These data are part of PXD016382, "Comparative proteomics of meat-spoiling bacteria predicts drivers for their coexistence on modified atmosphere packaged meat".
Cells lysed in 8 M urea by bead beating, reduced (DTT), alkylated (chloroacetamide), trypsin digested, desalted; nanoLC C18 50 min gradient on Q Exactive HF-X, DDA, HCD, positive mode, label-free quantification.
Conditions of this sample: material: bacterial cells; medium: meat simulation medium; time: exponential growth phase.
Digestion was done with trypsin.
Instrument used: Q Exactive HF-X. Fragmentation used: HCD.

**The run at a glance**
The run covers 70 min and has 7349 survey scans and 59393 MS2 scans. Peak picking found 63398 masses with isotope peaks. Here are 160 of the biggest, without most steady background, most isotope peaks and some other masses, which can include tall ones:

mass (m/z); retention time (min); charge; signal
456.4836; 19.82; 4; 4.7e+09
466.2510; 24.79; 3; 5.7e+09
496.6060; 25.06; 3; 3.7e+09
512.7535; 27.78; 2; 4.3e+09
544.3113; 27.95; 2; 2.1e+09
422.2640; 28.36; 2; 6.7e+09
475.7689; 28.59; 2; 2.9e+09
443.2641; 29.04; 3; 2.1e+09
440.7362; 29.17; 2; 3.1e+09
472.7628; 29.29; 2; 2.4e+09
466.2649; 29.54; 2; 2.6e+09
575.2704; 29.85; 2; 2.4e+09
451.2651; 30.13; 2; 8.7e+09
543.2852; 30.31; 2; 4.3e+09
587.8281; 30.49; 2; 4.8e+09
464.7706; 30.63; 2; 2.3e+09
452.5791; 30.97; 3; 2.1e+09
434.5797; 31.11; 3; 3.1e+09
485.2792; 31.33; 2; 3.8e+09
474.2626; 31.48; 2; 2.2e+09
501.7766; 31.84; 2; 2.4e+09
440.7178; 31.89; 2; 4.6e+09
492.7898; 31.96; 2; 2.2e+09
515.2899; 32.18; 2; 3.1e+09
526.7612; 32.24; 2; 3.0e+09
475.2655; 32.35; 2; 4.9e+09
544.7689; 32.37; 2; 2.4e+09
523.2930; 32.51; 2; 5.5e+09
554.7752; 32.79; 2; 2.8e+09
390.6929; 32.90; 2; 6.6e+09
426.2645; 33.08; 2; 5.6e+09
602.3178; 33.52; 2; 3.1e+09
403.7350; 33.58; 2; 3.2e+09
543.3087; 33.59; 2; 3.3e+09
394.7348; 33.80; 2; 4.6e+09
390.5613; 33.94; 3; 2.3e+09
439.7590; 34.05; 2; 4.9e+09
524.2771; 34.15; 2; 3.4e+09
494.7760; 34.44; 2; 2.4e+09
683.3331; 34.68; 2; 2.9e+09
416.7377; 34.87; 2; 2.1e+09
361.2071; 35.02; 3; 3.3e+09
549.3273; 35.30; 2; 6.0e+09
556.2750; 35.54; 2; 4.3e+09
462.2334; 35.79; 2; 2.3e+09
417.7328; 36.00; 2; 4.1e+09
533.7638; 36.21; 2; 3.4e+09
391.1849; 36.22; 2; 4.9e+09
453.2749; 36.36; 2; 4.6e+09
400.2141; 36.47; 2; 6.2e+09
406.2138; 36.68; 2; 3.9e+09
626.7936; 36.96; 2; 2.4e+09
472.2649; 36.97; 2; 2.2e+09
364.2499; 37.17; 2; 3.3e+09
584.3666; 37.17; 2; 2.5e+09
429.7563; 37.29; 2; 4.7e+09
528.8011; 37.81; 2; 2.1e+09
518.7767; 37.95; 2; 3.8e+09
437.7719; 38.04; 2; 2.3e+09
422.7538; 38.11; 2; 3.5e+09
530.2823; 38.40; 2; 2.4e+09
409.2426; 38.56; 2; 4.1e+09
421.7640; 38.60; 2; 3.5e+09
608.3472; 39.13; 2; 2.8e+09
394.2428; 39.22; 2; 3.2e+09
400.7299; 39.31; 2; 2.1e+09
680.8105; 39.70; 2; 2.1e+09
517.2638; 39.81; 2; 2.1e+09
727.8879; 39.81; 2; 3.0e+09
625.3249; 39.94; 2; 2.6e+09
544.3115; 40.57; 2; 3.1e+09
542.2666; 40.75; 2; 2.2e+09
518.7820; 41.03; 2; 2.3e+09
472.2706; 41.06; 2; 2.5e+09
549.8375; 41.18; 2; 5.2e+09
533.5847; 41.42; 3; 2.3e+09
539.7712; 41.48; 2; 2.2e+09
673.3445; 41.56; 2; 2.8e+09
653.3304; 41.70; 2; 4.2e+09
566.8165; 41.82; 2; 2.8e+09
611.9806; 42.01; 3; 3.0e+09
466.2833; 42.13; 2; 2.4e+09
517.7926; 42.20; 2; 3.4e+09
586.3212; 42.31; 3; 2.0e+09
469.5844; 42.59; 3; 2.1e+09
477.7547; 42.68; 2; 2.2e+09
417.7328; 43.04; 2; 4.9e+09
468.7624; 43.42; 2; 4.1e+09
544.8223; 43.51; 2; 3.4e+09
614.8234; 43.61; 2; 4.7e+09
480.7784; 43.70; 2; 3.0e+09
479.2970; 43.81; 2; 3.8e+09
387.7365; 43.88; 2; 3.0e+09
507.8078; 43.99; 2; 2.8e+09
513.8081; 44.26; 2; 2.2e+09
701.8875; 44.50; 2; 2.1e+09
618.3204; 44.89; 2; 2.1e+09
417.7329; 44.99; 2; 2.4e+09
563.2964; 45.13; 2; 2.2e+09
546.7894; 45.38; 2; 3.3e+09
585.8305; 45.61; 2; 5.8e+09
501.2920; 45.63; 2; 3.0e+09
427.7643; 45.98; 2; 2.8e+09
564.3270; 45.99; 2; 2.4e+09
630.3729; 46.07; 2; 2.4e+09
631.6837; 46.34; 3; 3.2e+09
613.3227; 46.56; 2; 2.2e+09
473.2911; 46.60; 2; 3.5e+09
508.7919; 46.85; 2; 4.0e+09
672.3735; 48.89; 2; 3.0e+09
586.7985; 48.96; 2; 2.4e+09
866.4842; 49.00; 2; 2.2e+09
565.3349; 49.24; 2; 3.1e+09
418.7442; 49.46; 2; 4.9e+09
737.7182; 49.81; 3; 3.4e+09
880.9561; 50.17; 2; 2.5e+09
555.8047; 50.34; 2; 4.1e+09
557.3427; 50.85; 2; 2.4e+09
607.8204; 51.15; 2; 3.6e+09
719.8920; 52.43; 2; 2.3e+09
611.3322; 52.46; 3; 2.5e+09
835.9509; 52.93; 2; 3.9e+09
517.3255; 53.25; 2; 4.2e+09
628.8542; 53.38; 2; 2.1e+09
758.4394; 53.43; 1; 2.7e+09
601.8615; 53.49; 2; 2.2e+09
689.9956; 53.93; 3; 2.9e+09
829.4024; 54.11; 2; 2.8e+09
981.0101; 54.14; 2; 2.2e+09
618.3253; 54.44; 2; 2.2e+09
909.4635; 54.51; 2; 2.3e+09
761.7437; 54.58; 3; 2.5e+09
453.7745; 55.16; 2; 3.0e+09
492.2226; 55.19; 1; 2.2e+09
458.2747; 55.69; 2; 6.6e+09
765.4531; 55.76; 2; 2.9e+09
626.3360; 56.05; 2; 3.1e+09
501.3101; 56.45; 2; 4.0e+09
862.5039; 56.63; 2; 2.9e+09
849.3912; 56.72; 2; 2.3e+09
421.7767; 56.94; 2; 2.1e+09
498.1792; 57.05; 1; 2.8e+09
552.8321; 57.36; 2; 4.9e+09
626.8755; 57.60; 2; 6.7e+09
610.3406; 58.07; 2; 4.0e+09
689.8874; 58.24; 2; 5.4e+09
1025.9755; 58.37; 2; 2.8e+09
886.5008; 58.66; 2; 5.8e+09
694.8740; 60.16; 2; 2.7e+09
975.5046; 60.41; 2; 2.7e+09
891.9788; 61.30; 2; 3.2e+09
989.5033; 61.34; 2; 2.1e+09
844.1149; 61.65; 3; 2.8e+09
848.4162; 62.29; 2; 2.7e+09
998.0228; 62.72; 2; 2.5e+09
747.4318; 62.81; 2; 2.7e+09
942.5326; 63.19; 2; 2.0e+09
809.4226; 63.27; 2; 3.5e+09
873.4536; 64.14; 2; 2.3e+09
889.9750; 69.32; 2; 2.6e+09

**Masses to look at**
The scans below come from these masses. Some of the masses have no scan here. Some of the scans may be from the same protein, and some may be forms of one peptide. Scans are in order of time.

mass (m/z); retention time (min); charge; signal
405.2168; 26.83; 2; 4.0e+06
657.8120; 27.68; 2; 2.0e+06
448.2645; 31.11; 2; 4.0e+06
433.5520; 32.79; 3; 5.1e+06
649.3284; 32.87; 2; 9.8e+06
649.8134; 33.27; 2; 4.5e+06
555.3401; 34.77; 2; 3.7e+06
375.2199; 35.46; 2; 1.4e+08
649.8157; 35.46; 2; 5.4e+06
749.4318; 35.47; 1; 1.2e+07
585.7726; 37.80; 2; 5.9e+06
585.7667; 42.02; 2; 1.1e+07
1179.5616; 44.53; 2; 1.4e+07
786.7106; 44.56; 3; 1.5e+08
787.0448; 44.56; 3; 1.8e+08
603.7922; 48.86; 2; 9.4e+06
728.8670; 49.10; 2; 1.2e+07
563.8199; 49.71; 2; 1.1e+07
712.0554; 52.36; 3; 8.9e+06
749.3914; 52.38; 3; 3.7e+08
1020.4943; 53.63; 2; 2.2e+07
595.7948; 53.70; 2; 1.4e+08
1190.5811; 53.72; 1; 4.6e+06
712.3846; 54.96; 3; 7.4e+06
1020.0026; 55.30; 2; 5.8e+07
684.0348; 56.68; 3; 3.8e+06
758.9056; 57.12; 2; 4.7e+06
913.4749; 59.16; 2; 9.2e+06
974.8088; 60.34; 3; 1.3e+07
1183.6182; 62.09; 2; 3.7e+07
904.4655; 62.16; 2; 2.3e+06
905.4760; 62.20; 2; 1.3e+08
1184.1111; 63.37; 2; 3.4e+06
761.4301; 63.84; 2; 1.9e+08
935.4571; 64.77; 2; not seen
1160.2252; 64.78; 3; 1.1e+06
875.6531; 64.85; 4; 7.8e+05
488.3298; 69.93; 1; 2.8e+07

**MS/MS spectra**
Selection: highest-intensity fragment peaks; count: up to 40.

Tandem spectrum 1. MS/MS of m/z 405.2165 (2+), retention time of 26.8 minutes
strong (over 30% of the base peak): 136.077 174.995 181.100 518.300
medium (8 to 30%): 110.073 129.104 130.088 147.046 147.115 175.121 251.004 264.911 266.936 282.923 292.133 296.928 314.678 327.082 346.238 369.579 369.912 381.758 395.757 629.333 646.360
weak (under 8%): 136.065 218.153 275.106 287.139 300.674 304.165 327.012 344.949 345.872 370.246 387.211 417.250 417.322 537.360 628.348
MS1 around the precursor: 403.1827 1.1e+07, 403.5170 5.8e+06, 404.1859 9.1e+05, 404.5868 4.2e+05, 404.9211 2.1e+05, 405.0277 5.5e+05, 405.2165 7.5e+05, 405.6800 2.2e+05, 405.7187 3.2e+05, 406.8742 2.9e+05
Ion assignments: no assignments
Likeliest peptide: unassigned

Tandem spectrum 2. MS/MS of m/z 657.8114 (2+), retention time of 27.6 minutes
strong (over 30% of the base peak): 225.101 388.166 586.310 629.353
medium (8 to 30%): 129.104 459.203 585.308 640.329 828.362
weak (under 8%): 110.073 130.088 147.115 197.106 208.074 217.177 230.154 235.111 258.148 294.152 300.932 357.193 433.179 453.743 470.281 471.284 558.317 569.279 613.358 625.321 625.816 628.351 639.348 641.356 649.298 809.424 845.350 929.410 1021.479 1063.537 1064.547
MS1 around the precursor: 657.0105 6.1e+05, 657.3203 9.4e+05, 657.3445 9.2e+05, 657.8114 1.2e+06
Ion assignments: 147.12 = y1, 294.15 = y2, 845.35 = y7, 357.19 = b3, 470.28 = b4, 585.31 = b5, 1021.48 = b9, 129.10 = y1-H2O, 130.09 = y1-NH3, 230.15 = y2-CH4SO, 625.82 = prec-CH4SO^2+, 649.30 = prec-NH3^2+
Likeliest peptide: KNNIN[Deamidated]SFSDM[Oxidation]K (confidence 75%)
Protein: Amino acid ABC transporter substrate-binding protein (KIJ12_09065, A0A9Q3SYQ5), if the peptide is right

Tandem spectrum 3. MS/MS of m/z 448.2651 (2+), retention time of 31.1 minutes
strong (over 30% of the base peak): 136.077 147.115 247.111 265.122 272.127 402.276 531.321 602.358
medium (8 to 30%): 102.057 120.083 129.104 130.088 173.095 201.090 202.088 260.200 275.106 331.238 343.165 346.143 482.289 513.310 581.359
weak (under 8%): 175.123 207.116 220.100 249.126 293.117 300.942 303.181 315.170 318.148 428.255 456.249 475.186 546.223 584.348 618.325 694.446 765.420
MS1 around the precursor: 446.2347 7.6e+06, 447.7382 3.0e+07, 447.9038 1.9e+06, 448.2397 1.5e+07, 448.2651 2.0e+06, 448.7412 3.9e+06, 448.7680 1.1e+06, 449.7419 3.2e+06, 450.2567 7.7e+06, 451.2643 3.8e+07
Ion assignments: 175.12 = y1, 482.29 = y4, 581.36 = y5, 694.45 = y6, 315.17 = b3, 584.35 = b6
Likeliest peptide: NSIVGLHR (confidence 75%)
Protein: Neopullulanase (C122C_0551, A0ABP2B3T5), if the peptide is right

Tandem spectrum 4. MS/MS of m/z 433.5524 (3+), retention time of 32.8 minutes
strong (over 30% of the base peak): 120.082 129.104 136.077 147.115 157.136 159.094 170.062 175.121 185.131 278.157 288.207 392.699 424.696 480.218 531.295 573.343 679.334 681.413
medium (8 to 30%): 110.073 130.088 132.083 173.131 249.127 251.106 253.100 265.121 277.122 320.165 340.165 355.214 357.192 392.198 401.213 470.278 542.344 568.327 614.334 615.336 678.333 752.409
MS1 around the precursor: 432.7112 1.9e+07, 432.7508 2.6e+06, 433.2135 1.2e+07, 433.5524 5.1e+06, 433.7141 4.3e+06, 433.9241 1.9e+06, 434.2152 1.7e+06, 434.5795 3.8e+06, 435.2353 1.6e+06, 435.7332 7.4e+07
Ion assignments: 147.12 = y1, 278.16 = y2, 480.22 = y4, 357.19 = b3, 470.28 = b4, 129.10 = y1-H2O, 130.09 = y1-NH3, 340.17 = b3-NH3, 120.08 = Imm-F
Likeliest peptide: KNNINSFSDMK isolated at M+1 (confidence 99%)
Protein: Amino acid ABC transporter substrate-binding protein (KIJ12_09065, A0A9Q3SYQ5)

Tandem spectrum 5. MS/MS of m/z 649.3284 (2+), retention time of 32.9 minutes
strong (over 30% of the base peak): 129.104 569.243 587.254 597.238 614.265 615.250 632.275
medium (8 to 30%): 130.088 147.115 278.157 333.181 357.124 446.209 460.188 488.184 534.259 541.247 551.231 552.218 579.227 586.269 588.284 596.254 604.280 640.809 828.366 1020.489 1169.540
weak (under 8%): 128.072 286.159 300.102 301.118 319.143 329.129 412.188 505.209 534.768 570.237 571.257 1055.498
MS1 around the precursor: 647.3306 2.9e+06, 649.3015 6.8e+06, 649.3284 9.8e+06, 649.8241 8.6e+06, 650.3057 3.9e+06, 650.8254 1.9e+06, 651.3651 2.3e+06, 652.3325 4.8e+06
Ion assignments: 147.12 = y1, 278.16 = y2, 828.37 = y7, 1055.50 = y9, 1169.54 = y10, 1020.49 = b9, 129.10 = y1-H2O, 130.09 = y1-NH3, 640.81 = prec-NH3^2+
Likeliest peptide: KNNINSFSDMK (confidence 90%)
Protein: Amino acid ABC transporter substrate-binding protein (KIJ12_09065, A0A9Q3SYQ5)

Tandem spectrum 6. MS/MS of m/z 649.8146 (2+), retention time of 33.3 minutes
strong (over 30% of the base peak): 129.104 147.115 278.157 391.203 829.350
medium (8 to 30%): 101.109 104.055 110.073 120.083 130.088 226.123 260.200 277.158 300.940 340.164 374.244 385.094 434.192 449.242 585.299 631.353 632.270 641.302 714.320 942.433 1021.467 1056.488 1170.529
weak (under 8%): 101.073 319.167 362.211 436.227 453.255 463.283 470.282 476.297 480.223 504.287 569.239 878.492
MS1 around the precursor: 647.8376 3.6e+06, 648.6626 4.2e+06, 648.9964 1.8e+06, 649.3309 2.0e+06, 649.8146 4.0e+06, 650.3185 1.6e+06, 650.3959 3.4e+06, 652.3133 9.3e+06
Relative to scan 5, the neutral mass is about 0.97 Da heavier. Shared peaks include that scan's y1 and y2. Moved by the same mass: scan 5's b9 to 1021.47, y7 to 829.35, y9 to 1056.49, y10 to 1170.53.
Ion assignments: 147.12 = y1, 278.16 = y2, 480.22 = y4, 714.32 = y6, 829.35 = y7, 942.43 = y8, 1056.49 = y9, 1170.53 = y10, 470.28 = b4, 585.30 = b5, 1021.47 = b9, 129.10 = y1-H2O, 130.09 = y1-NH3, 226.12 = b2-NH3, 340.16 = b3-NH3, 453.26 = b4-NH3, 101.11 = a1, 641.30 = prec-NH3^2+, 104.06 = Imm-M, 120.08 = Imm-F
Likeliest peptide: KNNIN[Deamidated]SFSDMK (confidence 99%)
Protein: Amino acid ABC transporter substrate-binding protein (KIJ12_09065, A0A9Q3SYQ5)

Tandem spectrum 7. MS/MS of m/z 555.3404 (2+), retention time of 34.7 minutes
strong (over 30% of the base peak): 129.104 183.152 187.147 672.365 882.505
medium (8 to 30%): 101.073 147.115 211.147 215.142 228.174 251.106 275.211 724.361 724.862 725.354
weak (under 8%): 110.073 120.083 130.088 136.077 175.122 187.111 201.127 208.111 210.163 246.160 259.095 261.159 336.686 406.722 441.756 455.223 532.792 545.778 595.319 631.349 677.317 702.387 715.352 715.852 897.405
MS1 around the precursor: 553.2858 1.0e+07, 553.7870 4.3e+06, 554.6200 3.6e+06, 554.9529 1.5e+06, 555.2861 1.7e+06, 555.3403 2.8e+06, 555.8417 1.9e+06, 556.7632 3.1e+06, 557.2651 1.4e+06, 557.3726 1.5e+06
Ion assignments: 147.12 = y1, 672.37 = y6, 336.69 = y6^2+, 882.51 = y8, 441.76 = y8^2+, 228.17 = b2, 129.10 = y1-H2O, 130.09 = y1-NH3, 201.13 = y2-NH3, 210.16 = b2-H2O, 211.15 = b2-NH3
Likeliest peptide: KVPIPVEEAK (confidence 90%)
Protein: VanW family protein (KIJ12_09300, A0A9Q3T0B1)

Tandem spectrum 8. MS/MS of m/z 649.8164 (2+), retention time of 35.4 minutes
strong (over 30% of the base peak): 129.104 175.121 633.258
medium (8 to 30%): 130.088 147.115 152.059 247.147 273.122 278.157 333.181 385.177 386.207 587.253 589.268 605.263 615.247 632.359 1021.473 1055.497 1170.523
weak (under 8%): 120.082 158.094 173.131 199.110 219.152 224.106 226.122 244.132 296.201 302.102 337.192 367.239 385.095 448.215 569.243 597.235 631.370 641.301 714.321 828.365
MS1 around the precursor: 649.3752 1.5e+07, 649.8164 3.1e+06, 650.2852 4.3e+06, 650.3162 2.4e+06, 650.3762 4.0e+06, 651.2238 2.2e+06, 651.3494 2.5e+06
The same precursor as scan 6, but 2 min later. A modification may sit on another residue here, which would move the fragments between the two sites. Shared peaks include that scan's b9, y1, y2, y6 and y10.
Ion assignments: 147.12 = y1, 278.16 = y2, 714.32 = y6, 828.37 = y7, 1055.50 = y9, 1170.52 = y10, 244.13 = b2, 1021.47 = b9, 129.10 = y1-H2O, 130.09 = y1-NH3, 226.12 = b2-H2O, 641.30 = prec-NH3^2+, 120.08 = Imm-F
Likeliest peptide: KN[Deamidated]NINSFSDMK (confidence 98%)
Protein: Amino acid ABC transporter substrate-binding protein (KIJ12_09065, A0A9Q3SYQ5)

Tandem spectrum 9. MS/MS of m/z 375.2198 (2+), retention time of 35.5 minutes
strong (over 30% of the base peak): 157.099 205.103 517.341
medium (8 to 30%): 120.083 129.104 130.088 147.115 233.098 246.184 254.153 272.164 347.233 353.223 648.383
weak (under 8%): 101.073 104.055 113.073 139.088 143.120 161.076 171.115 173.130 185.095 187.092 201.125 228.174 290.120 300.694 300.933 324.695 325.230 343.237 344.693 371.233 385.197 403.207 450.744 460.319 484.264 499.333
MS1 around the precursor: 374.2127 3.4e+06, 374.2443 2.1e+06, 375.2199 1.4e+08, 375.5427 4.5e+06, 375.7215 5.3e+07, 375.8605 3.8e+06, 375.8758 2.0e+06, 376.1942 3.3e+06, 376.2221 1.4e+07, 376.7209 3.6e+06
Ion assignments: 147.12 = y1, 246.18 = y2, 347.23 = y3, 460.32 = y4, 517.34 = y5, 648.38 = y6, 324.70 = y6^2+, 233.10 = b2, 290.12 = b3, 403.21 = b4, 129.10 = y1-H2O, 130.09 = y1-NH3, 228.17 = y2-H2O, 499.33 = y5-H2O, 385.20 = b4-H2O, 205.10 = a2, 143.12 = int(GI-CO), 171.12 = int(GI), 173.13 = int(TV-CO), 201.13 = int(TV), 254.15 = int(GIT-H2O), 272.16 = int(GIT), 371.23 = int(GITV), 104.06 = Imm-M
Likeliest peptide: TMGITVK (confidence 99%)
Protein: Amino acid ABC transporter substrate-binding protein (KIJ12_09065, A0A9Q3SYQ5)

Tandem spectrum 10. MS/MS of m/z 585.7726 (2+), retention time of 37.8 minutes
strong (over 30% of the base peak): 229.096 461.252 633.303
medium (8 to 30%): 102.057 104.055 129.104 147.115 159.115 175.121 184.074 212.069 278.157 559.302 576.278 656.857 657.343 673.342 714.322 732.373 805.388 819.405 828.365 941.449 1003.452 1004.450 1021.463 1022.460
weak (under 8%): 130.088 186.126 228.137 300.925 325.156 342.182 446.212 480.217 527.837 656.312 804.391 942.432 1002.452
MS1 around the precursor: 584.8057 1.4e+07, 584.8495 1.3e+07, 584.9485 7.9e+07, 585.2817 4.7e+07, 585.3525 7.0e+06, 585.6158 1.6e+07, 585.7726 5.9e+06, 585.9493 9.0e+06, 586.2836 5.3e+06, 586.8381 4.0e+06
Ion assignments: 147.12 = y1, 278.16 = y2, 480.22 = y4, 714.32 = y6, 828.37 = y7, 941.45 = y8, 229.10 = b2, 342.18 = b3, 129.10 = y1-H2O, 130.09 = y1-NH3, 212.07 = b2-NH3, 325.16 = b3-NH3, 104.06 = Imm-M
Likeliest peptide: NNINSFSDMK isolated at M+1 (confidence 99%)
Protein: Amino acid ABC transporter substrate-binding protein (KIJ12_09065, A0A9Q3SYQ5)

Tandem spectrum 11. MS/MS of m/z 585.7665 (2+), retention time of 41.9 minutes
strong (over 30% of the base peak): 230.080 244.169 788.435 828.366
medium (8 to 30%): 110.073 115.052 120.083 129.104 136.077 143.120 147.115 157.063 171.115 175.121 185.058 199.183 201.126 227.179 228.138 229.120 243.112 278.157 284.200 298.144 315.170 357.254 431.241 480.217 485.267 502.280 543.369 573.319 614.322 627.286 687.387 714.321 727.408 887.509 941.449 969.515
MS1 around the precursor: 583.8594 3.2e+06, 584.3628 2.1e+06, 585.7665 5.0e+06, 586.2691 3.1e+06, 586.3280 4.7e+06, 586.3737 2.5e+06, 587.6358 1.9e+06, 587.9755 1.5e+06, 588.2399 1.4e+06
Relative to scan 6, this peptide measures about 128.10 Da lighter. Recurring here: scan 6's y1, y2, y4 and y6.
Ion assignments: 147.12 = y1, 278.16 = y2, 480.22 = y4, 627.29 = y5, 714.32 = y6, 828.37 = y7, 941.45 = y8, 230.08 = b2, 129.10 = y1-H2O, 315.17 = a3, 120.08 = Imm-F
Likeliest peptide: NN[Deamidated]INSFSDMK (confidence 65%); else N[Deamidated]NINSFSDMK (confidence 35%)
Same sequence; the site is what is uncertain.
Protein: Amino acid ABC transporter substrate-binding protein (KIJ12_09065, A0A9Q3SYQ5)

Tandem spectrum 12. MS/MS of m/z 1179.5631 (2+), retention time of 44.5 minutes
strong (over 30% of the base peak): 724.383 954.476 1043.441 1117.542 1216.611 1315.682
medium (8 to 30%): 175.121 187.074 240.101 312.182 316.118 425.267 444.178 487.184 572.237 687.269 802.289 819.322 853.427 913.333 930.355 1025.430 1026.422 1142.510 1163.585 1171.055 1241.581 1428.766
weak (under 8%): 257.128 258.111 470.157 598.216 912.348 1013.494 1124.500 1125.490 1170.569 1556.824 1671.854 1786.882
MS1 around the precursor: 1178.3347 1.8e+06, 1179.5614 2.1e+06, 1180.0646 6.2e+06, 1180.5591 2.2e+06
Ion assignments: 175.12 = y1, 312.18 = y2, 425.27 = y3, 724.38 = y6, 853.43 = y7, 954.48 = y8, 1117.54 = y9, 1216.61 = y10, 1315.68 = y11, 1428.77 = y12, 1556.82 = y13, 1671.85 = y14, 1786.88 = y15, 187.07 = b2, 316.12 = b3, 444.18 = b4, 572.24 = b5, 687.27 = b6, 802.29 = b7, 930.36 = b8, 1043.44 = b9, 1142.51 = b10, 1241.58 = b11, 1013.49 = y17-NH3^2+, 912.35 = b8-H2O, 913.33 = b8-NH3, 1025.43 = b9-H2O, 1026.42 = b9-NH3, 1124.50 = b10-H2O, 1125.49 = b10-NH3, 1171.06 = prec-NH3^2+, 240.10 = int(EQ-H2O), 257.13 = int(QQ), 258.11 = int(EQ), 487.18 = int(QQDD)
Likeliest peptide: DAEQQDDQIVVYTEPSDLHR (confidence 99%)
Protein: Probable transcriptional regulatory protein C122C_0679 (C122C_0679, A0ABP2B550)

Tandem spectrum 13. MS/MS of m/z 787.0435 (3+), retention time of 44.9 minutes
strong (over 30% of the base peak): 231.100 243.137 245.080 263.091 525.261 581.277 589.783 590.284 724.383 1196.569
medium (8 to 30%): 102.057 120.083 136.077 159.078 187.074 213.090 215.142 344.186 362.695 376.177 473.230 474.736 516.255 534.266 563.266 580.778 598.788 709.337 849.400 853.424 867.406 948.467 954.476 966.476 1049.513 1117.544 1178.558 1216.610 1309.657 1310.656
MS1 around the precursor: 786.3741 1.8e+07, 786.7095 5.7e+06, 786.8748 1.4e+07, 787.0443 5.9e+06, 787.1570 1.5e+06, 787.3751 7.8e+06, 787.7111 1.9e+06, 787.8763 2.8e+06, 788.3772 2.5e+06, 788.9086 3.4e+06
Ion assignments: 724.38 = y6, 362.70 = y6^2+, 853.42 = y7, 954.48 = y8, 1117.54 = y9, 1216.61 = y10, 187.07 = b2, 159.08 = a2, 102.06 = Imm-E, 136.08 = Imm-Y
Likeliest peptide: DAEQQDDQIVVYTEPSDLHR isolated at M+1 (confidence 85%)
Protein: Probable transcriptional regulatory protein C122C_0679 (C122C_0679, A0ABP2B550)

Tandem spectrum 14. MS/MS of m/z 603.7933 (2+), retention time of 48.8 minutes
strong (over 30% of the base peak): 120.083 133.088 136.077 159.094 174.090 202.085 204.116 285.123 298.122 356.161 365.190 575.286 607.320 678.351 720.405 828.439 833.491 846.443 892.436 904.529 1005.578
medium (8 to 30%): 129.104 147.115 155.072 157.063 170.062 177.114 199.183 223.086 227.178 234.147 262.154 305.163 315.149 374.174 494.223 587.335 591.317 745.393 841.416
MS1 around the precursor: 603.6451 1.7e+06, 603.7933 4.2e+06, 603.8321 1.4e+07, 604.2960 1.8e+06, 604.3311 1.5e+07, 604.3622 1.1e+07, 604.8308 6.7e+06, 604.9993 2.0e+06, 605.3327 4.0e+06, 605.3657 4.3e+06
Ion assignments: 147.12 = y1, 892.44 = y7, 315.15 = b2, 129.10 = y1-H2O, 298.12 = b2-NH3, 159.09 = Imm-W
Likeliest peptide: WQPIDWSM[Oxidation]K (confidence 90%)
Protein: Amino acid ABC transporter substrate-binding protein (KIJ12_09065, A0A9Q3SYQ5)

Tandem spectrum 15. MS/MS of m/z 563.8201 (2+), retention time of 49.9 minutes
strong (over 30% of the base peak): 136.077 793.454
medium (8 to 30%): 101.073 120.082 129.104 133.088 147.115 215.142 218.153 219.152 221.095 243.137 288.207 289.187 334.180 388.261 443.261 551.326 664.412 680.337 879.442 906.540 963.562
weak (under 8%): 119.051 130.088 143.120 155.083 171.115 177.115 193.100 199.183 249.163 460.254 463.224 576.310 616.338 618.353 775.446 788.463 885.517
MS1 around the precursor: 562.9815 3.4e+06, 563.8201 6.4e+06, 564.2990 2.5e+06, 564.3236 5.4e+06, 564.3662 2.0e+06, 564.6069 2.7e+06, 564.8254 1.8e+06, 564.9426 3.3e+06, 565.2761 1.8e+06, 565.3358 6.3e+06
Ion assignments: 147.12 = y1, 218.15 = y2, 289.19 = y3, 388.26 = y4, 551.33 = y5, 664.41 = y6, 793.45 = y7, 906.54 = y8, 963.56 = y9, 221.10 = b2, 334.18 = b3, 463.22 = b4, 576.31 = b5, 129.10 = y1-H2O, 130.09 = y1-NH3, 775.45 = y7-H2O, 193.10 = a2, 143.12 = int(GI-CO), 171.12 = int(GI), 215.14 = int(IE-CO), 243.14 = int(IE), 136.08 = Imm-Y
Likeliest peptide: YGIEIYVAAK (confidence 99%)
Protein: Probable transcriptional regulatory protein C122C_0679 (C122C_0679, A0ABP2B550)

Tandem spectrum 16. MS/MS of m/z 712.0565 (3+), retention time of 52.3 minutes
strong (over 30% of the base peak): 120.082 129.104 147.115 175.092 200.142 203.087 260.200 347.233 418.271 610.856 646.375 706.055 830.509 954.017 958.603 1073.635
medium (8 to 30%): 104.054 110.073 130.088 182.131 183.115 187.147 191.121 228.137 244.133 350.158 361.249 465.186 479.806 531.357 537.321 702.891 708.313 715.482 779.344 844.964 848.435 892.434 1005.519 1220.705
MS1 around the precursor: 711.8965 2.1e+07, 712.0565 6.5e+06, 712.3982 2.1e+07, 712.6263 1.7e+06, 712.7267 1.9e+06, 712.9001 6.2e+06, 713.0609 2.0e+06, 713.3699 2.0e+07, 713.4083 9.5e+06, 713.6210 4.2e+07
Ion assignments: 147.12 = y1, 260.20 = y2, 361.25 = y3, 844.96 = y15^2+, 954.02 = y17^2+, 228.14 = b2, 129.10 = y1-H2O, 130.09 = y1-NH3, 200.14 = a2, 706.06 = prec-H2O^3+, 110.07 = Imm-H, 120.08 = Imm-F
Likeliest peptide: QVAFSNTYHNATQVLVTLK (confidence 90%)
Protein: Amino acid ABC transporter substrate-binding protein (KIJ12_09065, A0A9Q3SYQ5)
Another precursor seems to contribute: MAFDKDAIIASLK, charge 2, m/z 711.90; its peaks: 203.09 = b2, 347.23 = y3, 350.16 = b3, 418.27 = y4, 465.19 = b4, 531.36 = y5, 708.31 = b6, 715.48 = y7, 779.34 = b7, 830.51 = y8, 892.43 = b8, 958.60 = y9, 1005.52 = b9, 1073.64 = y10, 1220.71 = y11

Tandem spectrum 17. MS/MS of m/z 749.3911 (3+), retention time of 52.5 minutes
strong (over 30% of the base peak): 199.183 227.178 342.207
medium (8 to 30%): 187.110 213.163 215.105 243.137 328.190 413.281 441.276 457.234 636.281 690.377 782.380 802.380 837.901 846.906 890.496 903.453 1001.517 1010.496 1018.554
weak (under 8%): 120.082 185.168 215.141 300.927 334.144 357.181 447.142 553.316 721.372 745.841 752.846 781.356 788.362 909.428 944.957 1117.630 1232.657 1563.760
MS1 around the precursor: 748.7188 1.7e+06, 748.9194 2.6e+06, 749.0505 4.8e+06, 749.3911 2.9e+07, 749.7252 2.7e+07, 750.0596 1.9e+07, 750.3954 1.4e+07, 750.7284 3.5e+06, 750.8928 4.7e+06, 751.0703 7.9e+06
Ion assignments: 553.32 = y5, 690.38 = y6, 890.50 = y8, 1018.55 = y9, 1117.63 = y10, 1232.66 = y11, 1563.76 = y14, 782.38 = y14^2+, 846.91 = y15^2+, 903.45 = y16^2+, 1010.50 = y18^2+, 227.18 = b2, 342.21 = b3, 441.28 = b4, 837.90 = y15-H2O^2+, 199.18 = a2, 413.28 = a4, 185.17 = int(VL-CO), 187.11 = int(DV-CO), 213.16 = int(VL), 215.11 = int(DV), 215.14 = int(LE-CO), 243.14 = int(LE), 328.19 = int(IDV), 447.14 = int(SDED), 457.23 = int(DVLE)
Likeliest peptide: LIDVLESDEDVQTVHHNVAL (confidence 99%)
Protein: Probable transcriptional regulatory protein C122C_0679 (C122C_0679, A0ABP2B550)

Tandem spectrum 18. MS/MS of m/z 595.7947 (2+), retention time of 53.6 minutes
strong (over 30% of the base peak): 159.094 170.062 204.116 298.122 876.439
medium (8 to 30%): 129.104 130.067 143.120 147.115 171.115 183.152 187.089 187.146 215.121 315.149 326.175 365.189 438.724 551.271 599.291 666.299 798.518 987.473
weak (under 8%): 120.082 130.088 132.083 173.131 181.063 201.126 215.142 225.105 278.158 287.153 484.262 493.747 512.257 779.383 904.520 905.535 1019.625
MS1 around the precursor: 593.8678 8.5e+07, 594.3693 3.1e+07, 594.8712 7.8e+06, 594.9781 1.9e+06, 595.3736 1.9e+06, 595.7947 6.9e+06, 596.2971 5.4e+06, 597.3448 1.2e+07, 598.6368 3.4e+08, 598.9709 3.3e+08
Against scan 14, this peptide measures about 16.00 Da lighter. The peaks in common include scan 14's b2 and y1. Shifted by that mass: that scan's y7 to 876.44.
Ion assignments: 147.12 = y1, 278.16 = y2, 365.19 = y3, 551.27 = y4, 666.30 = y5, 779.38 = y6, 876.44 = y7, 438.72 = y7^2+, 315.15 = b2, 129.10 = y1-H2O, 130.09 = y1-NH3, 987.47 = y8-NH3, 493.75 = y8-H2O^2+, 298.12 = b2-NH3, 287.15 = a2, 326.18 = int(PID), 512.26 = int(PIDW), 599.29 = int(PIDWS), 159.09 = Imm-W
Likeliest peptide: WQPIDWSMK (confidence 99%)
Protein: Amino acid ABC transporter substrate-binding protein (KIJ12_09065, A0A9Q3SYQ5)

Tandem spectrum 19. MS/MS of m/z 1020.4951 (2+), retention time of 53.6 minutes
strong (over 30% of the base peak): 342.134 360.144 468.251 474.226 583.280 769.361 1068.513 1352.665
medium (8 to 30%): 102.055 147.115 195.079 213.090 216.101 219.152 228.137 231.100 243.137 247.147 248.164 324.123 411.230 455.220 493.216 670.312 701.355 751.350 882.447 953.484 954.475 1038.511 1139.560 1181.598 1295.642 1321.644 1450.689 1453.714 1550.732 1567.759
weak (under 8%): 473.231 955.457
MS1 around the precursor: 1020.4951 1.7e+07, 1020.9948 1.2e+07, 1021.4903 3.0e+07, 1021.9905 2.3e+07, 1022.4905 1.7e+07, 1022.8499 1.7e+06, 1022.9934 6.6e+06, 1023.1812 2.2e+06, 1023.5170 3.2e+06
Ion assignments: 147.12 = y1, 248.16 = y2, 411.23 = y3, 468.25 = y4, 583.28 = y5, 769.36 = y6, 882.45 = y7, 953.48 = y8, 1068.51 = y9, 1181.60 = y10, 1295.64 = y11, 1352.67 = y12, 1453.71 = y13, 1567.76 = y14, 231.10 = b2, 360.14 = b3, 473.23 = b4, 751.35 = y6-H2O, 1550.73 = y14-NH3, 213.09 = b2-H2O, 342.13 = b3-H2O, 455.22 = b4-H2O, 670.31 = b6-H2O, 955.46 = b9-NH3, 102.06 = a1, 216.10 = int(NT), 228.14 = int(LN), 243.14 = int(EL)
Likeliest peptide: ETELNTGNIDAIWN[Deamidated]GYTK (confidence 99%)
Protein: Amino acid ABC transporter substrate-binding protein (KIJ12_09065, A0A9Q3SYQ5)

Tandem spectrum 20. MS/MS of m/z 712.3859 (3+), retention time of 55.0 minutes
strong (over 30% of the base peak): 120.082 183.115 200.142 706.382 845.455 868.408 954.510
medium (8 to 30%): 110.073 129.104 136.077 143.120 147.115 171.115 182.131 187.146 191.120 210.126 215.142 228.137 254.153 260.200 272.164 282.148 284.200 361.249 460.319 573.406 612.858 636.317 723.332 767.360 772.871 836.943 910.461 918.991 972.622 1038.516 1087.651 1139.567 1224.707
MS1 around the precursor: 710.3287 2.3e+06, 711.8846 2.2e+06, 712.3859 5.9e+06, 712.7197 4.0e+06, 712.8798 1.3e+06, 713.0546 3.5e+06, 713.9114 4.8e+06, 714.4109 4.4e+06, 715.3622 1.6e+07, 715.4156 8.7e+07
Compared with scan 16, this peptide measures about 0.99 Da heavier. The peaks in common include scan 16's b2, y1, y2 and y3. Moved by the same mass, divided by the ion's charge: that scan's y15^2+ to 845.46, y17^2+ to 954.51.
Ion assignments: 147.12 = y1, 260.20 = y2, 361.25 = y3, 460.32 = y4, 573.41 = y5, 972.62 = y9, 1087.65 = y10, 1224.71 = y11, 612.86 = y11^2+, 845.46 = y15^2+, 918.99 = y16^2+, 954.51 = y17^2+, 228.14 = b2, 129.10 = y1-H2O, 836.94 = y15-NH3^2+, 210.13 = b2-H2O, 282.15 = b3-NH3, 723.33 = b13-H2O^2+, 772.87 = b14-H2O^2+, 200.14 = a2, 706.38 = prec-H2O^3+, 143.12 = int(VA-CO), 171.12 = int(VA), 187.15 = int(TL-CO), 215.14 = int(TL), 110.07 = Imm-H, 120.08 = Imm-F, 136.08 = Imm-Y
Likeliest peptide: QVAFSNTYHN[Deamidated]ATQVLVTLK (confidence 98%)
Protein: Amino acid ABC transporter substrate-binding protein (KIJ12_09065, A0A9Q3SYQ5)

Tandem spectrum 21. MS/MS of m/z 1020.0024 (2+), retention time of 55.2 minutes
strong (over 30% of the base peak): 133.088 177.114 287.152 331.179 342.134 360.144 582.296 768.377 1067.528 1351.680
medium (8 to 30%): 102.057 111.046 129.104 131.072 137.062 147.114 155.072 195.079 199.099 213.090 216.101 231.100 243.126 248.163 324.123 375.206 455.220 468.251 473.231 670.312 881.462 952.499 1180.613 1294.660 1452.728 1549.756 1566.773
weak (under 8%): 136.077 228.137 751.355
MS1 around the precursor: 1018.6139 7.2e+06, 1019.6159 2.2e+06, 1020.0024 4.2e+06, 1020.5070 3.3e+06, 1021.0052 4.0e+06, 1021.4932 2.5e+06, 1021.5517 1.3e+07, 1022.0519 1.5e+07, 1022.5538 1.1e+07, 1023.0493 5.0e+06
Against scan 19, this peptide measures about 0.99 Da lighter. Shared peaks include that scan's b2, b3, b4, y1, y2 and y4. Shifted by that mass: that scan's y5 to 582.30, y6 to 768.38, y7 to 881.46, y8 to 952.50, y9 to 1067.53.
Ion assignments: 147.11 = y1, 248.16 = y2, 468.25 = y4, 582.30 = y5, 768.38 = y6, 881.46 = y7, 952.50 = y8, 1067.53 = y9, 1180.61 = y10, 1294.66 = y11, 1351.68 = y12, 1452.73 = y13, 1566.77 = y14, 231.10 = b2, 360.14 = b3, 473.23 = b4, 129.10 = y1-H2O, 751.36 = y6-NH3, 1549.76 = y14-NH3, 213.09 = b2-H2O, 342.13 = b3-H2O, 455.22 = b4-H2O, 670.31 = b6-H2O, 102.06 = a1, 216.10 = int(NT), 228.14 = int(LN), 136.08 = Imm-Y
Likeliest peptide: ETELNTGNIDAIWNGYTK (confidence 99%)
Protein: Amino acid ABC transporter substrate-binding protein (KIJ12_09065, A0A9Q3SYQ5)

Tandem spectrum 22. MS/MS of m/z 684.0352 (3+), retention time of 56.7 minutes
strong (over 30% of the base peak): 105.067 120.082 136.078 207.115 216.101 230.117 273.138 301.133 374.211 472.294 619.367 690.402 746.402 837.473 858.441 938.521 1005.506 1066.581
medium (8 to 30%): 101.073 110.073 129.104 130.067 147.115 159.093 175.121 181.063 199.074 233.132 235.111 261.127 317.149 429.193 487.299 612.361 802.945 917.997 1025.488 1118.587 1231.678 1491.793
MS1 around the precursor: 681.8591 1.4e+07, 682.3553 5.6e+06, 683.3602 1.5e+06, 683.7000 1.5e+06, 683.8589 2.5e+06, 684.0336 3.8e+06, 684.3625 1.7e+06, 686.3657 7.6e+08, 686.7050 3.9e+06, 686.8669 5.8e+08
Ion assignments: 175.12 = y1, 858.44 = y7, 1005.51 = y8, 1118.59 = y9, 1231.68 = y10, 1491.79 = y12, 746.40 = y12^2+, 802.95 = y13^2+, 216.10 = b2, 317.15 = b3, 199.07 = b2-NH3, 374.21 = int(LPY), 487.30 = int(LPYL), 101.07 = Imm-Q, 110.07 = Imm-H, 120.08 = Imm-F, 136.08 = Imm-Y
Likeliest peptide: SQTQLPYLIFSHQSLMR isolated at M+1 (confidence 98%)
Protein: VanW family protein (KIJ12_09300, A0A9Q3T0B1)

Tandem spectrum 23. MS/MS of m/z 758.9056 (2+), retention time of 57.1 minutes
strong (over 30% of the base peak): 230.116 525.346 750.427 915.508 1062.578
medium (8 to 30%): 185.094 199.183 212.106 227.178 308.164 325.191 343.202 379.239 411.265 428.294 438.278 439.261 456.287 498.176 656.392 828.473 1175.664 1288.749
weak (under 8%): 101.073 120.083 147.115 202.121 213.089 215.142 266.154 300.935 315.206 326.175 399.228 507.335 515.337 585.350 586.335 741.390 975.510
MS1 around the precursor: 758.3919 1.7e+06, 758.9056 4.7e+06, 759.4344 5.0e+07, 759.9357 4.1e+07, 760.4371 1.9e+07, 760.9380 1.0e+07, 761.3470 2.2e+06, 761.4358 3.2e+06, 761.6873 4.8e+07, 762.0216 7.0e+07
Ion assignments: 227.18 = b2, 411.27 = b4, 199.18 = a2, 120.08 = Imm-F
Likeliest peptide: ILSPDGFVVFAHQS (confidence 60%)
Protein: Neopullulanase (C122C_0551, A0ABP2B3T5), if the peptide is right

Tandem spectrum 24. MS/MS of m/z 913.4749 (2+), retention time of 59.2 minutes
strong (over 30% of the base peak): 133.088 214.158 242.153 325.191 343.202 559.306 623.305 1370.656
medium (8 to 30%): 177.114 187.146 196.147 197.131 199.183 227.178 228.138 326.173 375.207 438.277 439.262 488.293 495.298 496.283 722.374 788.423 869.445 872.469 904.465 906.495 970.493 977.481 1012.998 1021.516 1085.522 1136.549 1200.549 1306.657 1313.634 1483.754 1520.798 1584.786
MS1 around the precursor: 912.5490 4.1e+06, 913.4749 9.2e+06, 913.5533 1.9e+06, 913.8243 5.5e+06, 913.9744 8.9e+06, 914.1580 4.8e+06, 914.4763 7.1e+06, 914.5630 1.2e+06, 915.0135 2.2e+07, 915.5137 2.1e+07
Ion assignments: 623.31 = y5, 722.37 = y6, 869.45 = y7, 970.49 = y8, 1085.52 = y9, 1200.55 = y10, 1313.63 = y11, 1370.66 = y12, 1483.75 = y13, 1584.79 = y14, 242.15 = b2, 343.20 = b3, 559.31 = y5-CH4SO, 906.50 = y8-CH4SO, 1021.52 = y9-CH4SO, 1136.55 = y10-CH4SO, 1306.66 = y12-CH4SO, 1520.80 = y14-CH4SO, 325.19 = b3-H2O, 326.17 = b3-NH3, 438.28 = b4-H2O, 439.26 = b4-NH3, 495.30 = b5-H2O, 496.28 = b5-NH3, 214.16 = a2, 904.47 = prec-H2O^2+, 197.13 = int(VP)
Likeliest peptide: QITIGLDDTFVPM[Oxidation]GFR (confidence 99%)
Protein: Amino acid ABC transporter substrate-binding protein (KIJ12_09065, A0A9Q3SYQ5)

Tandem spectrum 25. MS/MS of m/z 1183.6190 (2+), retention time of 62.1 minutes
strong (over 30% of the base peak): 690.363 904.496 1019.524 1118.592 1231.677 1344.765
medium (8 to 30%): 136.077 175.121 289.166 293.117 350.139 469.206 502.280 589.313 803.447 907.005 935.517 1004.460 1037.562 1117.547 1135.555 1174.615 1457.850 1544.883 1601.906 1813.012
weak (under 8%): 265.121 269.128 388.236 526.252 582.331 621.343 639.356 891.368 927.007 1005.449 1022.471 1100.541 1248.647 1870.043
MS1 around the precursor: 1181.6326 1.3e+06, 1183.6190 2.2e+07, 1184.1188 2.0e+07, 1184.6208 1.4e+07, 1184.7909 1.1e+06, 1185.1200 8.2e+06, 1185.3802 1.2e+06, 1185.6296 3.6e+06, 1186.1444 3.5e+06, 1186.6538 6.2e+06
Ion assignments: 175.12 = y1, 289.17 = y2, 388.24 = y3, 502.28 = y4, 589.31 = y5, 690.36 = y6, 803.45 = y7, 904.50 = y8, 1019.52 = y9, 1118.59 = y10, 1231.68 = y11, 1344.77 = y12, 1457.85 = y13, 1544.88 = y14, 1601.91 = y15, 1813.01 = y17, 907.01 = y17^2+, 1870.04 = y18, 935.52 = y18^2+, 1037.56 = y20^2+, 293.12 = b2, 350.14 = b3, 1022.47 = b10, 1135.56 = b11, 1248.65 = b12, 927.01 = y18-NH3^2+, 891.37 = b9-H2O, 1004.46 = b10-H2O, 1005.45 = b10-NH3, 1117.55 = b11-H2O, 265.12 = a2, 1174.62 = prec-H2O^2+, 269.13 = int(GPN), 582.33 = int(PNGSLI), 136.08 = Imm-Y
Likeliest peptide: YEGFGPNGSLIIVDTLTSNVNR (confidence 99%)
Protein: Probable transcriptional regulatory protein C122C_0679 (C122C_0679, A0ABP2B550)

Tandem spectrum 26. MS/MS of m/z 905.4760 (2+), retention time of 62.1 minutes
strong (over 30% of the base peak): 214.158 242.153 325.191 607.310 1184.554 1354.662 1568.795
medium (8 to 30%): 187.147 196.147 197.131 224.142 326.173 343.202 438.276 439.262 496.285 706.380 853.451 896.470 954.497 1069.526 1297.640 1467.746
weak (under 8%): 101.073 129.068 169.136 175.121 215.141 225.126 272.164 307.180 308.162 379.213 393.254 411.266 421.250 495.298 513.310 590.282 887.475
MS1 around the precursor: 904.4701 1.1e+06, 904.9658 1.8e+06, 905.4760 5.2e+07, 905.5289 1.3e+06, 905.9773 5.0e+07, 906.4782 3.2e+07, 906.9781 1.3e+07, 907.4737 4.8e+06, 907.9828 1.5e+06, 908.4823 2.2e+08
Compared with scan 24, this peptide measures about 16.00 Da lighter. Shared peaks include that scan's b2 and b3. Shifted by that mass: scan 24's y5 to 607.31, y6 to 706.38, y7 to 853.45, y8 to 954.50, y9 to 1069.53.
Ion assignments: 175.12 = y1, 379.21 = y3, 607.31 = y5, 706.38 = y6, 853.45 = y7, 954.50 = y8, 1069.53 = y9, 1184.55 = y10, 1297.64 = y11, 1354.66 = y12, 1467.75 = y13, 1568.80 = y14, 242.15 = b2, 343.20 = b3, 513.31 = b5, 590.28 = y5-NH3, 224.14 = b2-H2O, 225.13 = b2-NH3, 325.19 = b3-H2O, 326.17 = b3-NH3, 438.28 = b4-H2O, 439.26 = b4-NH3, 495.30 = b5-H2O, 496.29 = b5-NH3, 101.07 = a1, 214.16 = a2, 896.47 = prec-H2O^2+, 169.14 = int(VP-CO), 187.15 = int(IT-CO), 197.13 = int(VP), 215.14 = int(IT), 272.16 = int(TIG)
Likeliest peptide: QITIGLDDTFVPMGFR (confidence 99%)
Protein: Amino acid ABC transporter substrate-binding protein (KIJ12_09065, A0A9Q3SYQ5)

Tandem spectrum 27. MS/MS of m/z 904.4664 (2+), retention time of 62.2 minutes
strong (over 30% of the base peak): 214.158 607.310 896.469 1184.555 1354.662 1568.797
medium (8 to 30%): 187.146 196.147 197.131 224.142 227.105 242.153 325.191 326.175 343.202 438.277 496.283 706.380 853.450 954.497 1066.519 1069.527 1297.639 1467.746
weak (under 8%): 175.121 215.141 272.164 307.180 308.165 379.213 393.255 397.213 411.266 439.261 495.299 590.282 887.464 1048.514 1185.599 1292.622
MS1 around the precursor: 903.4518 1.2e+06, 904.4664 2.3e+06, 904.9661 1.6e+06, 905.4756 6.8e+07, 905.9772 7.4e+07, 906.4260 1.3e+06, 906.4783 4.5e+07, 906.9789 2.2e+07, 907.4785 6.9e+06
Ion assignments: 175.12 = y1, 379.21 = y3, 242.15 = b2, 343.20 = b3, 224.14 = b2-H2O, 325.19 = b3-H2O, 326.18 = b3-NH3, 438.28 = b4-H2O, 439.26 = b4-NH3, 495.30 = b5-H2O, 496.28 = b5-NH3, 706.38 = b7-NH3, 1069.53 = b10-NH3, 214.16 = a2, 272.16 = int(TIG)
Likeliest peptide: QITIGLD[Dehydrated]DTFVPM[Oxidation]GFR (confidence 25%); else QITIGLDD[Dehydrated]TFVPM[Oxidation]GFR (confidence 5%); else QITIGLDDT[Dehydrated]FVPM[Oxidation]GFR (confidence 5%)
Same sequence; the site is what is uncertain.
Protein: Amino acid ABC transporter substrate-binding protein (KIJ12_09065, A0A9Q3SYQ5), if the peptide is right

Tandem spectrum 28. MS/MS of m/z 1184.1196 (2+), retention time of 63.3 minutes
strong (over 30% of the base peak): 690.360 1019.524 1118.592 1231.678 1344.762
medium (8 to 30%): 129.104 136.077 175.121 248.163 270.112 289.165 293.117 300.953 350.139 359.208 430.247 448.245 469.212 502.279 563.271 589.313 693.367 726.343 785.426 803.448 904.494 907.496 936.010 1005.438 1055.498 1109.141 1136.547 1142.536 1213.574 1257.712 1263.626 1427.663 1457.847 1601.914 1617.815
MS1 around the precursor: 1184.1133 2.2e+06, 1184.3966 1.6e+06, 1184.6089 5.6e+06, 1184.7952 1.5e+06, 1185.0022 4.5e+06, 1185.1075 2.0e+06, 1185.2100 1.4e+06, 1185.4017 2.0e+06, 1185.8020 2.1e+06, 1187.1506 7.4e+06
Compared with scan 25, this peptide measures about 1.00 Da heavier. Recurring here: that scan's y7, y8, y9, y10, y11, y12, y13 and y15. Shifted by that mass, divided by the ion's charge: that scan's b11 to 1136.55, y17^2+ to 907.50, y18^2+ to 936.01.
Ion assignments: 175.12 = y1, 289.17 = y2, 502.28 = y4, 589.31 = y5, 690.36 = y6, 803.45 = y7, 904.49 = y8, 1019.52 = y9, 1118.59 = y10, 1231.68 = y11, 1344.76 = y12, 1457.85 = y13, 1601.91 = y15, 907.50 = y17^2+, 936.01 = y18^2+, 293.12 = b2, 350.14 = b3, 1136.55 = b11, 1005.44 = b10-H2O, 270.11 = int(GPN[Deamidated]), 136.08 = Imm-Y
Likeliest peptide: YEGFGPN[Deamidated]GSLIIVDTLTSNVNR (confidence 85%)
Protein: Probable transcriptional regulatory protein C122C_0679 (C122C_0679, A0ABP2B550)

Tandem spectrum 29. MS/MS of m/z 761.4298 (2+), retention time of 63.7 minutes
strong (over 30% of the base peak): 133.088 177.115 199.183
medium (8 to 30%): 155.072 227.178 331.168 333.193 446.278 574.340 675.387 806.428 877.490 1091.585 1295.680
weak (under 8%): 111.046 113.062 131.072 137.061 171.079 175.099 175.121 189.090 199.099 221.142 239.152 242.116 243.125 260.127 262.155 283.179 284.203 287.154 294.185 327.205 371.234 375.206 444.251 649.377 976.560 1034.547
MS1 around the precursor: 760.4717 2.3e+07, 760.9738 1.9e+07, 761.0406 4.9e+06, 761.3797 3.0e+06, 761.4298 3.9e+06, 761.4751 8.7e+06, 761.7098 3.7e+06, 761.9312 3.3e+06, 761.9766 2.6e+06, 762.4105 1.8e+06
Ion assignments: 294.19 = y2, 649.38 = y6, 877.49 = y8, 976.56 = y9, 1091.59 = y10, 1295.68 = y12, 227.18 = b2, 284.20 = b3, 199.18 = a2
Likeliest peptide: IIGFDVDLANAVFK (confidence 90%)
Protein: Amino acid ABC transporter substrate-binding protein (KIJ12_09065, A0A9Q3SYQ5)

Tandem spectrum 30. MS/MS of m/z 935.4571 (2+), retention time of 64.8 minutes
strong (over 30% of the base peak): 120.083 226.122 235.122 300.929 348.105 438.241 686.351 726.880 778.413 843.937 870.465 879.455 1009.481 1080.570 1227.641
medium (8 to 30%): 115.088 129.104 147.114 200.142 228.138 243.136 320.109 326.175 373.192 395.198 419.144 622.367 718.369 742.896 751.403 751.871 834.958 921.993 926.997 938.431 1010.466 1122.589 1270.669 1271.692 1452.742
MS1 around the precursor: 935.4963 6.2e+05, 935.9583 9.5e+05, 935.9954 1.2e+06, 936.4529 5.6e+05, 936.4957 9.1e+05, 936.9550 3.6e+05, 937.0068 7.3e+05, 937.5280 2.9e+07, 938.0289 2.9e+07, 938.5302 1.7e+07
Ion assignments: no assignments
Likeliest peptide: no confident match

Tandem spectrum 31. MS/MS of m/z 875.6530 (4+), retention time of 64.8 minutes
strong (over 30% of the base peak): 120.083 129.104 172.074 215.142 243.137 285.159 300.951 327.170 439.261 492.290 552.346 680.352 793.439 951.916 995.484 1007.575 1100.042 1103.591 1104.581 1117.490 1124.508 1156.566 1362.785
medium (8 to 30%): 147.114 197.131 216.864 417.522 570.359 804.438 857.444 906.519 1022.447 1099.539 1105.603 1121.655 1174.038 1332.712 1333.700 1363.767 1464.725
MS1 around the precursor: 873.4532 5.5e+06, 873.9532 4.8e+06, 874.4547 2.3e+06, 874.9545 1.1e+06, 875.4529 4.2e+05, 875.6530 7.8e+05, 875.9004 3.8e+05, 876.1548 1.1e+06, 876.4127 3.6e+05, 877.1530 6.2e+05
Ion assignments: 147.11 = y1, 995.48 = y9, 1124.51 = y10, 951.92 = y17^2+, 1117.49 = y20^2+, 1174.04 = y21^2+, 129.10 = y1-H2O, 120.08 = Imm-F
Likeliest peptide: QSGVSEFSTTEISMLPQAEMALEGDDLATFEK, carrying a calcium ion in place of two protons (+37.947 Da) at an undetermined site (confidence 40%)
Protein: Probable transcriptional regulatory protein C122C_0679 (C122C_0679, A0ABP2B550), if the peptide is right

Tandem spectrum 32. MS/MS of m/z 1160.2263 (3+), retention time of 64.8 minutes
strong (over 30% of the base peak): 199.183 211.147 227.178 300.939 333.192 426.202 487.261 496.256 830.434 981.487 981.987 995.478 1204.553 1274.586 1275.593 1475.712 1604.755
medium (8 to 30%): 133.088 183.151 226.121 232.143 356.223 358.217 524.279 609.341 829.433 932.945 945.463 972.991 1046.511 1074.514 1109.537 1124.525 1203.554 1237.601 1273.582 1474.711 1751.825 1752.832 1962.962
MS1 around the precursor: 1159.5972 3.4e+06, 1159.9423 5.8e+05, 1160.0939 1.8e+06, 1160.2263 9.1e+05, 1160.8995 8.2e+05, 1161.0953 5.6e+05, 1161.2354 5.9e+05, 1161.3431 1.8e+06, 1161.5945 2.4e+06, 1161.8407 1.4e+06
Ion assignments: 524.28 = y4, 995.48 = y9, 1124.53 = y10, 1237.60 = y11, 932.95 = y17^2+
Likeliest peptide: QSGVSEFSTTEISM[Oxidation]LPQAEMALEGDDLATFEK isolated at M+1 (confidence 55%)
Protein: Probable transcriptional regulatory protein C122C_0679 (C122C_0679, A0ABP2B550), if the peptide is right

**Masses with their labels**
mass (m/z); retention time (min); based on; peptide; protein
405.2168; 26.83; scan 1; unassigned; -
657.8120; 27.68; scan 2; KNNIN[Deamidated]SFSDM[Oxidation]K (uncertain); Amino acid ABC transporter substrate-binding protein (A0A9Q3SYQ5), if the peptide is right
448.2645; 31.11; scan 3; NSIVGLHR (uncertain); Neopullulanase (A0ABP2B3T5), if the peptide is right
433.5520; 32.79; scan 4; KNNINSFSDMK isolated at M+1; Amino acid ABC transporter substrate-binding protein (A0A9Q3SYQ5)
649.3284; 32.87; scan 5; KNNINSFSDMK; Amino acid ABC transporter substrate-binding protein (A0A9Q3SYQ5)
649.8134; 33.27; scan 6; KNNIN[Deamidated]SFSDMK; Amino acid ABC transporter substrate-binding protein (A0A9Q3SYQ5)
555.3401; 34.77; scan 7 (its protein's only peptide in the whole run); KVPIPVEEAK; VanW family protein (A0A9Q3T0B1) (rests on one peptide)
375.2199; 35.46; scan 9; TMGITVK; Amino acid ABC transporter substrate-binding protein (A0A9Q3SYQ5)
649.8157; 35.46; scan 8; KN[Deamidated]NINSFSDMK; Amino acid ABC transporter substrate-binding protein (A0A9Q3SYQ5)
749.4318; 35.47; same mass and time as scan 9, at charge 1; TMGITVK; Amino acid ABC transporter substrate-binding protein (A0A9Q3SYQ5)
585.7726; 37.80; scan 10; NNINSFSDMK isolated at M+1; Amino acid ABC transporter substrate-binding protein (A0A9Q3SYQ5)
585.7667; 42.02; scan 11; NN[Deamidated]INSFSDMK (site uncertain); Amino acid ABC transporter substrate-binding protein (A0A9Q3SYQ5)
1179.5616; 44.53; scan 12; DAEQQDDQIVVYTEPSDLHR; Probable transcriptional regulatory protein C122C_0679 (A0ABP2B550)
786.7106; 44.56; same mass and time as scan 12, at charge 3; DAEQQDDQIVVYTEPSDLHR; Probable transcriptional regulatory protein C122C_0679 (A0ABP2B550)
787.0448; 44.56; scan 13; DAEQQDDQIVVYTEPSDLHR isolated at M+1; Probable transcriptional regulatory protein C122C_0679 (A0ABP2B550)
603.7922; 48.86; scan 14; WQPIDWSM[Oxidation]K; Amino acid ABC transporter substrate-binding protein (A0A9Q3SYQ5)
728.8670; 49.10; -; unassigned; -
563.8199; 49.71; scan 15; YGIEIYVAAK; Probable transcriptional regulatory protein C122C_0679 (A0ABP2B550)
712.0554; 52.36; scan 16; QVAFSNTYHNATQVLVTLK; Amino acid ABC transporter substrate-binding protein (A0A9Q3SYQ5)
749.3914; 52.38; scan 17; LIDVLESDEDVQTVHHNVAL; Probable transcriptional regulatory protein C122C_0679 (A0ABP2B550)
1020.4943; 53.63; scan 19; ETELNTGNIDAIWN[Deamidated]GYTK; Amino acid ABC transporter substrate-binding protein (A0A9Q3SYQ5)
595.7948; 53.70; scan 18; WQPIDWSMK; Amino acid ABC transporter substrate-binding protein (A0A9Q3SYQ5)
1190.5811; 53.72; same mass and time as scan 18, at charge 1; WQPIDWSMK; Amino acid ABC transporter substrate-binding protein (A0A9Q3SYQ5)
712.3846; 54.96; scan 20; QVAFSNTYHN[Deamidated]ATQVLVTLK; Amino acid ABC transporter substrate-binding protein (A0A9Q3SYQ5)
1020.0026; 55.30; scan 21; ETELNTGNIDAIWNGYTK; Amino acid ABC transporter substrate-binding protein (A0A9Q3SYQ5)
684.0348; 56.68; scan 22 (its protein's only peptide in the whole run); SQTQLPYLIFSHQSLMR isolated at M+1; VanW family protein (A0A9Q3T0B1) (rests on one peptide)
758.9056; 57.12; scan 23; ILSPDGFVVFAHQS (uncertain); Neopullulanase (A0ABP2B3T5), if the peptide is right
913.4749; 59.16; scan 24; QITIGLDDTFVPM[Oxidation]GFR; Amino acid ABC transporter substrate-binding protein (A0A9Q3SYQ5)
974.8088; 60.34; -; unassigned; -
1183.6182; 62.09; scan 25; YEGFGPNGSLIIVDTLTSNVNR; Probable transcriptional regulatory protein C122C_0679 (A0ABP2B550)
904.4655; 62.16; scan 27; QITIGLD[Dehydrated]DTFVPM[Oxidation]GFR (only a guess); Amino acid ABC transporter substrate-binding protein (A0A9Q3SYQ5), if the peptide is right
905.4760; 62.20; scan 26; QITIGLDDTFVPMGFR; Amino acid ABC transporter substrate-binding protein (A0A9Q3SYQ5)
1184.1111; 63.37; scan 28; YEGFGPN[Deamidated]GSLIIVDTLTSNVNR; Probable transcriptional regulatory protein C122C_0679 (A0ABP2B550)
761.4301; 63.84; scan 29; IIGFDVDLANAVFK; Amino acid ABC transporter substrate-binding protein (A0A9Q3SYQ5)
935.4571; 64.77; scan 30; unassigned; -
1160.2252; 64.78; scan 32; QSGVSEFSTTEISM[Oxidation]LPQAEMALEGDDLATFEK isolated at M+1 (uncertain); Probable transcriptional regulatory protein C122C_0679 (A0ABP2B550), if the peptide is right
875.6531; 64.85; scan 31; QSGVSEFSTTEISMLPQAEMALEGDDLATFEK plus a calcium ion in place of two protons (+37.947 Da), site not determined (only a guess); Probable transcriptional regulatory protein C122C_0679 (A0ABP2B550), if the peptide is right
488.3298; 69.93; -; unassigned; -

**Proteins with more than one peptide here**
- Scans 4, 5, 6, 8, 9, 10, 11, 14, 16, 18, 19, 20, 21, 24, 26 and 29: 8 peptides of Amino acid ABC transporter substrate-binding protein (KIJ12_09065, A0A9Q3SYQ5). These scans cover residues 57-72, 78-125 and 132-161 of its 284 residues. Scans 2 and 27 may belong here too.
- Scans 7 and 22: 2 peptides of VanW family protein (KIJ12_09300, A0A9Q3T0B1). These scans cover residues 40-56 and 61-70 of its 272 residues.
- Scans 12, 13, 15, 17, 25 and 28: 4 peptides of Probable transcriptional regulatory protein C122C_0679 (C122C_0679, A0ABP2B550). These scans cover residues 26-35, 85-106, 161-180 and 219-238 of its 238 residues. Scans 31 and 32 may belong here too.